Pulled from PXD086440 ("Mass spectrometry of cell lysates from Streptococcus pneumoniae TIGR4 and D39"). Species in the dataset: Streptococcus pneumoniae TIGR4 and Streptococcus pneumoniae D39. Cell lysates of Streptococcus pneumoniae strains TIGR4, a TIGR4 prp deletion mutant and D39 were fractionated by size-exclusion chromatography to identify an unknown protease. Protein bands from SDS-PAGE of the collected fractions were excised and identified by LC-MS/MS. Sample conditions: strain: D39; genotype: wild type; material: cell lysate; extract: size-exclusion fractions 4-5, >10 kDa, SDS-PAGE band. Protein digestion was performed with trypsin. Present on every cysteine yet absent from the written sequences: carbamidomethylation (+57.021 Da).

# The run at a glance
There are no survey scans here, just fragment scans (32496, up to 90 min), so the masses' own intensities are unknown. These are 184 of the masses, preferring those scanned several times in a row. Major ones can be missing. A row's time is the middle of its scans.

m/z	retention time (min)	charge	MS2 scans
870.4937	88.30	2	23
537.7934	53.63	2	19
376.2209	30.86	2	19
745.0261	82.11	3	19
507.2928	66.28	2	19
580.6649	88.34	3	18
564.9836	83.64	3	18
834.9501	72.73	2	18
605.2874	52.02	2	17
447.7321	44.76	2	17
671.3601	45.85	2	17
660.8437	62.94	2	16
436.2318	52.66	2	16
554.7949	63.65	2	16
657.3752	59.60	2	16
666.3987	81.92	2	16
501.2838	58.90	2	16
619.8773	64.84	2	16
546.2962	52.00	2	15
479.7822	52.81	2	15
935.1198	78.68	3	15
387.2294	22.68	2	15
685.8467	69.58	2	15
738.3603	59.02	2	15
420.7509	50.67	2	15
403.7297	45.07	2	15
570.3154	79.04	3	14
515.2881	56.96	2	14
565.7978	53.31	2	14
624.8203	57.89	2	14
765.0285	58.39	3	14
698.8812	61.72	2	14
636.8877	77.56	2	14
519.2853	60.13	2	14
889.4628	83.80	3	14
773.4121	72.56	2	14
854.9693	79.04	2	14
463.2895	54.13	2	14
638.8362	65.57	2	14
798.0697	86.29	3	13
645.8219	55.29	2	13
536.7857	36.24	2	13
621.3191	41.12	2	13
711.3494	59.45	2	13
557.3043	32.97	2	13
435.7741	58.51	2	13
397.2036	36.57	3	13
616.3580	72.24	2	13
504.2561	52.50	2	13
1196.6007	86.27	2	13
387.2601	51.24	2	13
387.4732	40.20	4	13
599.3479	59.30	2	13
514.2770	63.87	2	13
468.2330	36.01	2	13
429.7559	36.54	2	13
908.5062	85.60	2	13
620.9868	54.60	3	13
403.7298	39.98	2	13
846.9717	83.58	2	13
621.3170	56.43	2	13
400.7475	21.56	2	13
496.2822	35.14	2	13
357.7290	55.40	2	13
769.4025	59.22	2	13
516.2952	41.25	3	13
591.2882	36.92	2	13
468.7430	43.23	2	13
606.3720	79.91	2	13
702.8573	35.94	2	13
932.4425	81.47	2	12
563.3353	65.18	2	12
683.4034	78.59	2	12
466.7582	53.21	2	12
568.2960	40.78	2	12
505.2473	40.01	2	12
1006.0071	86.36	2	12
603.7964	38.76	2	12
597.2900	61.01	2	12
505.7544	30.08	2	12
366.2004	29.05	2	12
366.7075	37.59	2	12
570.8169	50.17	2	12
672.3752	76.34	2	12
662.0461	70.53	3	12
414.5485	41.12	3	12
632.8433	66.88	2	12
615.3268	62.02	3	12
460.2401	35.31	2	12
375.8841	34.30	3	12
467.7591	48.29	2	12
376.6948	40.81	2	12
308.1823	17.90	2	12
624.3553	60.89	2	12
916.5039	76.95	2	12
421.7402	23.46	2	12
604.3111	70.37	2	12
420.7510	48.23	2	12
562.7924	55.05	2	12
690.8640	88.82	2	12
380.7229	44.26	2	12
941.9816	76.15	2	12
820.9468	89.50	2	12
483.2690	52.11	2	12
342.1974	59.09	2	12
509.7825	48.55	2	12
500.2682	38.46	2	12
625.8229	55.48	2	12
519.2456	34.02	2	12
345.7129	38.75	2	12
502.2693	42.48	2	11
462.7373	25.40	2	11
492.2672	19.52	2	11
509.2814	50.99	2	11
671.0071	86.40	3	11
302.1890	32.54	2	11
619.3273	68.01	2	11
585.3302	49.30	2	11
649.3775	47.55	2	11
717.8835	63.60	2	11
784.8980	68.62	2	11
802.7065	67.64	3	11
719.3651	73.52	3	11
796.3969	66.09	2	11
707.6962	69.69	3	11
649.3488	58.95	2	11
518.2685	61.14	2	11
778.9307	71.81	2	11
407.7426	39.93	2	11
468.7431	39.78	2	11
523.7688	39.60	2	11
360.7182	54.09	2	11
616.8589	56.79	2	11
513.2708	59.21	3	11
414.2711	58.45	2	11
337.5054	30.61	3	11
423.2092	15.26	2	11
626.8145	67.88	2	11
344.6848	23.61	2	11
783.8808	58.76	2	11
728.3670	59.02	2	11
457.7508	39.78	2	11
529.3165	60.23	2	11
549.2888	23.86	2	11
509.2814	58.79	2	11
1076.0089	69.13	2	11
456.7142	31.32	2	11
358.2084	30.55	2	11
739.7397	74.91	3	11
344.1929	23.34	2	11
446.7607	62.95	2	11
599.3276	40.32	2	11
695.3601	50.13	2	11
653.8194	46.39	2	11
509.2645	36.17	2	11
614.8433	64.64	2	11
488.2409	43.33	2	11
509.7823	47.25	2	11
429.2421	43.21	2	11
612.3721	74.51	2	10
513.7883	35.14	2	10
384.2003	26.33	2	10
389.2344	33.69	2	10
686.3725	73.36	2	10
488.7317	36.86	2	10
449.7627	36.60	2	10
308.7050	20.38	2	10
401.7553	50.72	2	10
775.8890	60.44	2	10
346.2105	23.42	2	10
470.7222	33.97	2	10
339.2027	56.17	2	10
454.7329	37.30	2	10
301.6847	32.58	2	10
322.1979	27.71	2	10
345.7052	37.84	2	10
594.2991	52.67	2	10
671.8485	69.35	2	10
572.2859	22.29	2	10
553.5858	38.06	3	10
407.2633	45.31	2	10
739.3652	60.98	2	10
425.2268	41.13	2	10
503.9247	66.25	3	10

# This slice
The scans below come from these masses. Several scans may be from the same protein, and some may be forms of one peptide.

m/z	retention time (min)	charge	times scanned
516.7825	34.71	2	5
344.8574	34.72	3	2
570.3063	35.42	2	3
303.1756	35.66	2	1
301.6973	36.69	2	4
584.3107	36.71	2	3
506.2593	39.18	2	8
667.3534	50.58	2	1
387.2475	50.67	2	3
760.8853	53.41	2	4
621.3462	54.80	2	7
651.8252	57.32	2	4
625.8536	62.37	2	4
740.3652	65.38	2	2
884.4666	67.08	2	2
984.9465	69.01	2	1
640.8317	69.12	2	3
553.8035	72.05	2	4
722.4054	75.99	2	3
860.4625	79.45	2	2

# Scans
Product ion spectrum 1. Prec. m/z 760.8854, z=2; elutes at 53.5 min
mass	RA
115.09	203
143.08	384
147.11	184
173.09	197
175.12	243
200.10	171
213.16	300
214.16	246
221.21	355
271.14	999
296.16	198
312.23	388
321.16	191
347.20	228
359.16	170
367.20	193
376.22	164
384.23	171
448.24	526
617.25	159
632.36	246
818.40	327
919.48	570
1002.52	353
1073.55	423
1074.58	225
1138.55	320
Possible sequences:
1. AAQLAM(ox)TGEALTAEK, probability 99%
Protein: Trans-2-decenoyl-[acyl-carrier-protein] isomerase (fabM, Q8DR19)
Fragment matches: {"115.09": "a(2)", "143.08": "b(2)", "147.11": "y(1)", "173.09": "int. TA", "200.10": "int. AQ", "271.14": "b(3)", "347.20": "y(3)", "367.20": "b(4)-NH3", "448.24": "y(4)", "632.36": "y(6)", "919.48": "y(9)", "1073.55": "b(11)"}

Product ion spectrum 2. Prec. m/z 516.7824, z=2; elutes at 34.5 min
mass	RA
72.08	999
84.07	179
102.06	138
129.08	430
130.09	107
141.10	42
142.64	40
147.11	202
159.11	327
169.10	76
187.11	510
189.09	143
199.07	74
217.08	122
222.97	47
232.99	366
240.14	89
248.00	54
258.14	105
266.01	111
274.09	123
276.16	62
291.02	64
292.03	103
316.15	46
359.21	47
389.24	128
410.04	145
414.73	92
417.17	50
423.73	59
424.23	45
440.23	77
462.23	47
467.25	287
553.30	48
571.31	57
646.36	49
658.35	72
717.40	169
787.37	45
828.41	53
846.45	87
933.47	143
Possible sequences:
1. VSEAEKLEK, probability 99%
Protein: Trans-2-decenoyl-[acyl-carrier-protein] isomerase (fabM, Q8DR19)
Fragment matches: {"72.08": "immonium V", "102.06": "immonium E", "130.09": "y(1)-NH3", "147.11": "y(1)", "159.11": "a(2)", "169.10": "b(2)-H2O", "187.11": "b(2)", "189.09": "int. SE-CO", "199.07": "int. SE-H2O", "217.08": "int. SE", "258.14": "y(2)-H2O", "276.16": "y(2)", "316.15": "b(3)", "359.21": "y(6)^2", "389.24": "y(3)", "414.73": "y(7)-H2O^2", "423.73": "y(7)^2", "467.25": "y(8)^2", "717.40": "y(6)", "846.45": "y(7)"}

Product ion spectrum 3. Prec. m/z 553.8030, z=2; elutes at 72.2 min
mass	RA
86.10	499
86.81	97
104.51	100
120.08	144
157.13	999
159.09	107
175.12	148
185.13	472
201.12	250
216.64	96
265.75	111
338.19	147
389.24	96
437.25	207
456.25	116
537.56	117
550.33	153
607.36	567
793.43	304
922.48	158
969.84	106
Possible sequences:
1. ALEWGLVYR, probability 99%
Protein: Trans-2-decenoyl-[acyl-carrier-protein] isomerase (fabM, Q8DR19)
Fragment matches: {"86.10": "immonium L/I", "157.13": "a(2)", "159.09": "immonium W", "175.12": "y(1)", "185.13": "b(2)", "338.19": "y(2)", "437.25": "y(3)", "550.33": "y(4)", "607.36": "y(5)", "793.43": "y(6)", "922.48": "y(7)"}

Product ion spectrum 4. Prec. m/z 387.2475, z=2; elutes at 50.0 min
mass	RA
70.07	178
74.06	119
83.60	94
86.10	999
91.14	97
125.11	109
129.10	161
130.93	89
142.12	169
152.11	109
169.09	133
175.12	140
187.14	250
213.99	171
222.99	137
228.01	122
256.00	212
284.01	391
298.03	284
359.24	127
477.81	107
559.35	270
Possible sequences:
1. LTSLIAR, probability 50%
Protein: HPr kinase/phosphorylase (hprK, Q04JT7), if the peptide is right
Fragment matches: {"74.06": "immonium T", "86.10": "immonium L/I", "175.12": "y(1)", "187.14": "a(2)", "359.24": "y(3)", "559.35": "y(5)"}

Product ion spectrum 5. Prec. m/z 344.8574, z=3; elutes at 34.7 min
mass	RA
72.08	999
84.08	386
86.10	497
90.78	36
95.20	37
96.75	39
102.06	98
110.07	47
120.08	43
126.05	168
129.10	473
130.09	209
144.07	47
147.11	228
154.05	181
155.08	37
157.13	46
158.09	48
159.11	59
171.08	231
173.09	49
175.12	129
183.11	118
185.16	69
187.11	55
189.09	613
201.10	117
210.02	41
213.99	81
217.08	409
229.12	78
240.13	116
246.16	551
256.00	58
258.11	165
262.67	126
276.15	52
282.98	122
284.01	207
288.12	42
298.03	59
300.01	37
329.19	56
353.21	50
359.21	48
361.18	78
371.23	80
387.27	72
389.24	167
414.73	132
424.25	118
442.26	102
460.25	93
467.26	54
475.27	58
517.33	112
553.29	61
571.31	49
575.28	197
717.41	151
Same neutral mass as scan 2, in a different charge state and at about the same time. Recurring here: scan 2's b(2), y(1), y(2), y(3), y(6), y(6)^2 and y(8)^2.
Possible sequences:
1. VSEAEKLEK, probability 99%
Protein: Trans-2-decenoyl-[acyl-carrier-protein] isomerase (fabM, Q8DR19)
Fragment matches: {"72.08": "immonium V", "86.10": "immonium L/I", "102.06": "immonium E", "129.10": "y(1)-H2O", "130.09": "y(1)-NH3", "147.11": "y(1)", "159.11": "a(2)", "187.11": "b(2)", "276.15": "y(2)", "288.12": "int. SEA", "359.21": "y(6)^2", "371.23": "y(3)-H2O", "389.24": "y(3)", "414.73": "y(7)-H2O^2", "467.26": "y(8)^2", "517.33": "y(4)", "717.41": "y(6)"}

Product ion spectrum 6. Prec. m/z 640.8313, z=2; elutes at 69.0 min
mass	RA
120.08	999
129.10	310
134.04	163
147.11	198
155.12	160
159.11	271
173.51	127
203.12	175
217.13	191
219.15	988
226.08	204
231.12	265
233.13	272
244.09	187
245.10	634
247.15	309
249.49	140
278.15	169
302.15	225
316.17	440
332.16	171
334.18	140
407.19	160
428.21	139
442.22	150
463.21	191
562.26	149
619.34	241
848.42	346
Possible sequences:
1. VFSVGGDLVEMK, probability 99%
Protein: Trans-2-decenoyl-[acyl-carrier-protein] isomerase (fabM, Q8DR19)
Fragment matches: {"120.08": "immonium F", "129.10": "y(1)-H2O", "147.11": "y(1)", "219.15": "a(2)", "247.15": "b(2)", "278.15": "y(2)", "316.17": "b(3)-H2O", "334.18": "b(3)", "407.19": "y(3)", "619.34": "y(5)", "848.42": "y(8)"}

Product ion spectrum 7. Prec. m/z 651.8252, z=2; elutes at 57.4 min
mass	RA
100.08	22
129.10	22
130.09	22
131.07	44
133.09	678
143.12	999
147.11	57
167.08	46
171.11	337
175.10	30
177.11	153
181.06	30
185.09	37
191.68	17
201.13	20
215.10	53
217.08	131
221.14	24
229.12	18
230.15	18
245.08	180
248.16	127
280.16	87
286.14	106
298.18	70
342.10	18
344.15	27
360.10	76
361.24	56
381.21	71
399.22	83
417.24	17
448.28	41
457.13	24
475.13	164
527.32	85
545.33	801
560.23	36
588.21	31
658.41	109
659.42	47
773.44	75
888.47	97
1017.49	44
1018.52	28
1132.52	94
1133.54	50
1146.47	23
Possible sequences:
1. AVDEDDIPSLTK, probability 99%
Protein: Trans-2-decenoyl-[acyl-carrier-protein] isomerase (fabM, Q8DR19)
Fragment matches: {"129.10": "y(1)-H2O", "130.09": "y(1)-NH3", "143.12": "a(2)", "147.11": "y(1)", "167.08": "int. PS-H2O", "171.11": "b(2)", "185.09": "int. PS", "215.10": "int. VD", "217.08": "int. DE-CO", "230.15": "y(2)-H2O", "245.08": "int. DE", "248.16": "y(2)", "280.16": "int. IPS-H2O", "286.14": "b(3)", "298.18": "int. IPS", "344.15": "int. VDE", "360.10": "int. DED", "361.24": "y(3)", "399.22": "int. PSLT", "448.28": "y(4)", "527.32": "y(5)-H2O", "545.33": "y(5)", "658.41": "y(6)", "773.44": "y(7)", "888.47": "y(8)"}

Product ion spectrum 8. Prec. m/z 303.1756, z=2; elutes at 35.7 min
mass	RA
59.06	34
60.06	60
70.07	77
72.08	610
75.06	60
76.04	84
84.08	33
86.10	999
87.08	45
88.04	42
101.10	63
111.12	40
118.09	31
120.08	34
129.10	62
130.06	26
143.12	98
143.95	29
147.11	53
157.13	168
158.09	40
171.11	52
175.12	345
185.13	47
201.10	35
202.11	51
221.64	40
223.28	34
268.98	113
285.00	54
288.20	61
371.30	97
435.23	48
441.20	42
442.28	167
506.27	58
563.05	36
Possible sequences: none found

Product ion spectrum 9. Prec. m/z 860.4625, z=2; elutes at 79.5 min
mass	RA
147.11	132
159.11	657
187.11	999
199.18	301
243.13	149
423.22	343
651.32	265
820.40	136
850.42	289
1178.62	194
Possible sequences:
1. SVLIENTLAQEVFEK, probability 90%
Protein: a variant or close relative of Glucan 1,6-alpha-glucosidase (dexB, Q54796)
Fragment matches: {"147.11": "y(1)", "159.11": "a(2)", "187.11": "b(2)", "243.13": "int. IE", "423.22": "y(3)", "651.32": "y(5)", "850.42": "y(7)", "1178.62": "y(10)"}

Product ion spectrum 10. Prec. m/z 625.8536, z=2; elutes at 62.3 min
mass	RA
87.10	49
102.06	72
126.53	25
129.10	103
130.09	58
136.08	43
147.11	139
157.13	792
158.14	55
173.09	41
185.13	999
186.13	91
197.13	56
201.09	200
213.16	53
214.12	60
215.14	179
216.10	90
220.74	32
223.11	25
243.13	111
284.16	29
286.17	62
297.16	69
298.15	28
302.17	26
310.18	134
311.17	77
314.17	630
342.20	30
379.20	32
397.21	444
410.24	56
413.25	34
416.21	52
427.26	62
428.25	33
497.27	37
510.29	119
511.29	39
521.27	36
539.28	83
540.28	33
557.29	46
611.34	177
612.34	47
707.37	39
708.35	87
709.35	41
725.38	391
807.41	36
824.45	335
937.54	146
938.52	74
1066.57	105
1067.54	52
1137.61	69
Possible sequences:
1. IAELVNTISYK, probability 99%
Protein: Trans-2-decenoyl-[acyl-carrier-protein] isomerase (fabM, Q8DR19)
Fragment matches: {"102.06": "immonium E", "129.10": "y(1)-H2O", "130.09": "y(1)-NH3", "136.08": "immonium Y", "147.11": "y(1)", "157.13": "a(2)", "158.14": "a(2) isotope", "173.09": "int. AE-CO", "185.13": "b(2)", "197.13": "int. TI-H2O", "201.09": "int. AE", "213.16": "int. LV", "214.12": "int. VN", "215.14": "int. TI", "216.10": "int. NT", "243.13": "int. EL", "284.16": "int. TIS-H2O", "286.17": "a(3)", "302.17": "int. TIS", "310.18": "y(2)", "314.17": "b(3)", "342.20": "int. ELV", "379.20": "y(3)-H2O", "397.21": "y(3)", "427.26": "b(4)", "510.29": "y(4)", "611.34": "y(5)", "707.37": "y(6)-H2O", "708.35": "y(6)-NH3", "725.38": "y(6)", "824.45": "y(7)", "937.54": "y(8)", "1066.57": "y(9)", "1137.61": "y(10)"}

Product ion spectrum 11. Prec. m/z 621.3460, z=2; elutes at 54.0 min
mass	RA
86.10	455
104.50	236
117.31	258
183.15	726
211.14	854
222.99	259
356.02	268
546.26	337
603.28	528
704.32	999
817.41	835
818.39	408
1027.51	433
Possible sequences:
1. ITPLLTGGGQER, probability 90%
Protein: Aminotransferase, class V (SPD_0776, A0A0H2ZMD8)
Fragment matches: {"86.10": "immonium L/I", "183.15": "int. PL-CO", "211.14": "int. PL", "546.26": "y(5)", "603.28": "y(6)", "704.32": "y(7)", "817.41": "y(8)"}

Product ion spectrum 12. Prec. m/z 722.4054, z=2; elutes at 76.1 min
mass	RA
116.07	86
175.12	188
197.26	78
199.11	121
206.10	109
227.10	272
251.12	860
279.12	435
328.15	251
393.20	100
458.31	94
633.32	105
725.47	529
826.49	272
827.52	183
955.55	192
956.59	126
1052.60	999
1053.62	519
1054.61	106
Possible sequences:
1. MFLPETPAVIVAR, probability 99%
Protein: HPr kinase/phosphorylase (hprK, Q04JT7)
Fragment matches: {"175.12": "y(1)", "199.11": "int. TP", "227.10": "int. PE", "251.12": "a(2)", "279.12": "b(2)", "328.15": "int. PET", "458.31": "y(4)", "725.47": "y(7)", "955.55": "y(9)", "1052.60": "y(10)"}

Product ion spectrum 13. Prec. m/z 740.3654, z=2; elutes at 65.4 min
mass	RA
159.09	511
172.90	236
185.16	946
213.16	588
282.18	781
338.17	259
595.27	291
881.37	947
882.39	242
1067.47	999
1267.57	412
Possible sequences:
1. IVSIWGNDQEYR, probability 90%
Protein: Glucan 1,6-alpha-glucosidase (dexB, Q54796)
Fragment matches: {"159.09": "immonium W", "185.16": "a(2)", "213.16": "b(2)", "282.18": "b(3)-H2O", "595.27": "y(4)", "881.37": "y(7)", "1067.47": "y(8)", "1267.57": "y(10)"}

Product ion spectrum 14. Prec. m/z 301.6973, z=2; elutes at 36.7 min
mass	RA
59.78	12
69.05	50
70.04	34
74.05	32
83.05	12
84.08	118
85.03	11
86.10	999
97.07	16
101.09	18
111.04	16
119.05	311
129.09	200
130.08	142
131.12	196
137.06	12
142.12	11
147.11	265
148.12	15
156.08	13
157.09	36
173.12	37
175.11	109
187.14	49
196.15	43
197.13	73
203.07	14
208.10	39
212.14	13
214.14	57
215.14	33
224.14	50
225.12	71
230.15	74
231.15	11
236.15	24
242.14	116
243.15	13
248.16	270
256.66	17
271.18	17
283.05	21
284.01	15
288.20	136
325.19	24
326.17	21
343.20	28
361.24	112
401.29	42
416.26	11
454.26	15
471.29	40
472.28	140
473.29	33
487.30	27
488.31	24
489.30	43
Possible sequences: unknown

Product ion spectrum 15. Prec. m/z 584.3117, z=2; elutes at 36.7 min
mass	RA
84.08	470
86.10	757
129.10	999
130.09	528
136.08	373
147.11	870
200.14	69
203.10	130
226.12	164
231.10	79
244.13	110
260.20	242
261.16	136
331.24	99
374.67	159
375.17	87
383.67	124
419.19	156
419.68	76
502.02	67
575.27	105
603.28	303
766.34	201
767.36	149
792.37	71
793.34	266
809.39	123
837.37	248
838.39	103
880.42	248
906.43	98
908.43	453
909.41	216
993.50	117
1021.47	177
Possible sequences:
1. RASSNSYAAIK, probability 60%
Protein: Trans-2-decenoyl-[acyl-carrier-protein] isomerase (fabM, Q8DR19), if the peptide is right
Fragment matches: {"84.08": "immonium K-NH3", "86.10": "immonium L/I", "129.10": "y(1)-H2O", "130.09": "y(1)-NH3", "136.08": "immonium Y", "147.11": "y(1)", "260.20": "y(2)", "331.24": "y(3)", "374.67": "b(7)-H2O^2", "375.17": "b(7)-NH3^2", "383.67": "b(7)^2", "419.19": "b(8)^2", "603.28": "b(6)", "766.34": "b(7)", "809.39": "a(8)", "837.37": "b(8)", "880.42": "a(9)", "908.43": "b(9)", "993.50": "y(10)-H2O"}

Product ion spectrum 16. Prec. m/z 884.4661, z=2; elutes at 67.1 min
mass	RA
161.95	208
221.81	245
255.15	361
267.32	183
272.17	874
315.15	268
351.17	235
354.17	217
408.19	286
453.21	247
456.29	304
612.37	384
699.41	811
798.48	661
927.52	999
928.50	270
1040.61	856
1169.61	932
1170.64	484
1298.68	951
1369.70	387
Possible sequences:
1. LGNNAEELEVSGVAIPR, probability 90%
Protein: HPr kinase/phosphorylase (hprK, Q04JT7)
Fragment matches: {"255.15": "y(2)-NH3", "272.17": "y(2)", "453.21": "b(5)-NH3", "456.29": "y(4)", "699.41": "y(7)", "798.48": "y(8)", "927.52": "y(9)", "1040.61": "y(10)", "1298.68": "y(12)"}

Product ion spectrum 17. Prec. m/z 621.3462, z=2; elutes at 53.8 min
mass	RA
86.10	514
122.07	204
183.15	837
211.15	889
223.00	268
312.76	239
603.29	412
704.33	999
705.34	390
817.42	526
The same precursor as scan 11 and at about the same time. Recurring here: that scan's y(6), y(7) and y(8).
Possible sequences:
1. ITPLLTGGGQER, probability 90%
Protein: Aminotransferase, class V (SPD_0776, A0A0H2ZMD8)
Fragment matches: {"86.10": "immonium L/I", "183.15": "int. PL-CO", "211.15": "int. PL", "603.29": "y(6)", "704.33": "y(7)", "817.42": "y(8)"}

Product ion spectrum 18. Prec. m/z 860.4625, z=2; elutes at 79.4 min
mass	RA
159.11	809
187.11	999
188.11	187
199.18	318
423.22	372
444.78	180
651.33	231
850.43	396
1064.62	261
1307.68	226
Same precursor as scan 9 and at about the same time. Recurring here: scan 9's b(2), y(3), y(5) and y(7).
Possible sequences:
1. SVLIENTLAQEVFEK, probability 90%
Protein: a variant or close relative of Glucan 1,6-alpha-glucosidase (dexB, Q54796)
Fragment matches: {"159.11": "a(2)", "187.11": "b(2)", "423.22": "y(3)", "651.33": "y(5)", "850.43": "y(7)"}

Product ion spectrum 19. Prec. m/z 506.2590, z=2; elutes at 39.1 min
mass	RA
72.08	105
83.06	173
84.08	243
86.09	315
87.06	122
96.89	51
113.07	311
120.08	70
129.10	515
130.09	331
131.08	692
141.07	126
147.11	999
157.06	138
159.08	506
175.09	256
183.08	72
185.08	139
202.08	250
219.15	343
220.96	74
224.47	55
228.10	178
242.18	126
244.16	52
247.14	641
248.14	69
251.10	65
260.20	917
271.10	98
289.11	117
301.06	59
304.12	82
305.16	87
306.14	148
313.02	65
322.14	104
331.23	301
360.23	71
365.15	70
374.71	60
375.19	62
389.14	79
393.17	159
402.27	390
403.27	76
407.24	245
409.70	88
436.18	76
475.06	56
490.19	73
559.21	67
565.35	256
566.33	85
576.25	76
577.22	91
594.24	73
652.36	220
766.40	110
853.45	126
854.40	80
Possible sequences:
1. ASSNSYAAIK, probability 99%
Protein: Trans-2-decenoyl-[acyl-carrier-protein] isomerase (fabM, Q8DR19)
Fragment matches: {"84.08": "immonium K-NH3", "87.06": "immonium N", "130.09": "y(1)-NH3", "131.08": "a(2)", "141.07": "b(2)-H2O", "159.08": "b(2)", "228.10": "b(3)-H2O", "242.18": "y(2)-H2O", "260.20": "y(2)", "289.11": "int. SSN", "306.14": "int. YAA", "331.23": "y(3)", "374.71": "y(7)-H2O^2", "375.19": "y(7)-NH3^2", "393.17": "int. SYAA", "402.27": "y(4)", "436.18": "int. NSYA", "652.36": "y(6)", "766.40": "y(7)", "853.45": "y(8)"}

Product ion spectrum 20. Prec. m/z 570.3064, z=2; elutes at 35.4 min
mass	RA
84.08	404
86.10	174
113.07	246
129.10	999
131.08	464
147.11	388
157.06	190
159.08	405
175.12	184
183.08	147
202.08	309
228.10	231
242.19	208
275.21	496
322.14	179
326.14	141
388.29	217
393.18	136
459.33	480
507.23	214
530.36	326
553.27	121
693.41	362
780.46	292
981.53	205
Relative to scan 19, the neutral mass is about 128.09 Da heavier. Recurring here: scan 19's b(2). Shifted by that mass: scan 19's y(2) to 388.29 (y(3) here), y(3) to 459.33 (y(4) here), y(4) to 530.36 (y(5) here), y(6) to 780.46 (y(7) here), y(8) to 981.53 (y(9) here).
Possible sequences:
1. ASSNSYAAIKK, probability 99%
Protein: Trans-2-decenoyl-[acyl-carrier-protein] isomerase (fabM, Q8DR19)
Fragment matches: {"84.08": "immonium K-NH3", "86.10": "immonium L/I", "129.10": "y(1)-H2O", "131.08": "a(2)", "147.11": "y(1)", "159.08": "b(2)", "202.08": "int. SN", "228.10": "b(3)-H2O", "242.19": "int. IK", "275.21": "y(2)", "388.29": "y(3)", "459.33": "y(4)", "530.36": "y(5)", "780.46": "y(7)", "981.53": "y(9)"}

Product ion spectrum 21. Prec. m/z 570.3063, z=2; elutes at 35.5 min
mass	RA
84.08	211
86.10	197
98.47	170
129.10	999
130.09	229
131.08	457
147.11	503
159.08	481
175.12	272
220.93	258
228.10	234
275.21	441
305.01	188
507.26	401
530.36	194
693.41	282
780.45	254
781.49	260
The same precursor as scan 20 and at about the same time. The peaks in common include scan 20's b(2), y(1), y(2), y(5) and y(7).
Possible sequences:
1. ASSNSYAAIKK, probability 99%
Protein: Trans-2-decenoyl-[acyl-carrier-protein] isomerase (fabM, Q8DR19)
Fragment matches: {"84.08": "immonium K-NH3", "86.10": "immonium L/I", "129.10": "y(1)-H2O", "130.09": "y(1)-NH3", "131.08": "a(2)", "147.11": "y(1)", "159.08": "b(2)", "228.10": "b(3)-H2O", "275.21": "y(2)", "530.36": "y(5)", "780.45": "y(7)"}

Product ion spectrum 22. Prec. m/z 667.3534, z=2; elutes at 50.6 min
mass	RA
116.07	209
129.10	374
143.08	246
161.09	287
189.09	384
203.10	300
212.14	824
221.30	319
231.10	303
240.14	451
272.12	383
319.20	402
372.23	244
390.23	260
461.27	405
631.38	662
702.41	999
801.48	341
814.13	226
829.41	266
Possible sequences:
1. STTENVAGIAATAK, probability 99%
Protein: Aminotransferase, class V (SPD_0776, A0A0H2ZMD8)
Fragment matches: {"129.10": "y(1)-H2O", "143.08": "int. AA", "161.09": "a(2)", "189.09": "b(2)", "203.10": "int. TT", "231.10": "int. TE", "272.12": "b(3)-H2O", "319.20": "y(3)", "372.23": "y(4)-H2O", "390.23": "y(4)", "461.27": "y(5)", "631.38": "y(7)", "702.41": "y(8)", "801.48": "y(9)"}

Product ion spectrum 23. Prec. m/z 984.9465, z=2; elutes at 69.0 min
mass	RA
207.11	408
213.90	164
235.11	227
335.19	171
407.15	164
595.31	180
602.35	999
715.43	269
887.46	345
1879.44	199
Possible sequences:
1. SFMDSNEDGVGDLPGITSK, probability 60%
Protein: a variant or close relative of Glucan 1,6-alpha-glucosidase (dexB, Q54796), if the peptide is right
Fragment matches: {"207.11": "a(2)", "235.11": "b(2)", "335.19": "y(3)", "602.35": "y(6)", "715.43": "y(7)"}

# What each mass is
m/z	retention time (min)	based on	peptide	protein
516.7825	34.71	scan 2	VSEAEKLEK	fabM
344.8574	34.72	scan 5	VSEAEKLEK	fabM
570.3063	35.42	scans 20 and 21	ASSNSYAAIKK	fabM
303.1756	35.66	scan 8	unknown	-
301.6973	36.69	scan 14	unknown	-
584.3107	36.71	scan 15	RASSNSYAAIK (uncertain)	fabM, if the peptide is right
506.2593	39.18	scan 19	ASSNSYAAIK	fabM
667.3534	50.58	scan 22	STTENVAGIAATAK	Aminotransferase, class V (A0A0H2ZMD8)
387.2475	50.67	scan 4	LTSLIAR (only a guess)	hprK, if the peptide is right
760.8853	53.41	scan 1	AAQLAM(ox)TGEALTAEK	fabM
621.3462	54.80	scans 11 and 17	ITPLLTGGGQER	Aminotransferase, class V (A0A0H2ZMD8)
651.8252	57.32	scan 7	AVDEDDIPSLTK	fabM
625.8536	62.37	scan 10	IAELVNTISYK	fabM
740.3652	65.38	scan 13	IVSIWGNDQEYR	dexB
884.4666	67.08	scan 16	LGNNAEELEVSGVAIPR	hprK
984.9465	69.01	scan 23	SFMDSNEDGVGDLPGITSK (uncertain)	a variant or close relative of dexB, if the peptide is right
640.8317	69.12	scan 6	VFSVGGDLVEMK	fabM
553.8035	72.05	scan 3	ALEWGLVYR	fabM
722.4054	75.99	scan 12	MFLPETPAVIVAR	hprK
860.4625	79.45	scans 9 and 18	SVLIENTLAQEVFEK	a variant or close relative of dexB

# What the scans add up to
- Scans 1, 2, 3, 5, 6, 7, 10, 19, 20 and 21: 8 peptides of Trans-2-decenoyl-[acyl-carrier-protein] isomerase (fabM, Q8DR19). These scans cover residues 58-69, 71-93, 159-191 and 203-213 of its 261 residues. Scan 15 may belong here too.
- Scans 9, 13 and 18: 2 peptides of Glucan 1,6-alpha-glucosidase (dexB, Q54796) or of its close relatives. Scan 23 may belong here too.
- Scans 11, 17 and 22: 2 peptides of Aminotransferase, class V (SPD_0776, A0A0H2ZMD8). These scans cover residues 220-231 and 235-248 of its 380 residues.
- Scans 12 and 16: 2 peptides of HPr kinase/phosphorylase (hprK, Q04JT7). These scans cover residues 78-90 and 244-260 of its 311 residues. Scan 4 may belong here too.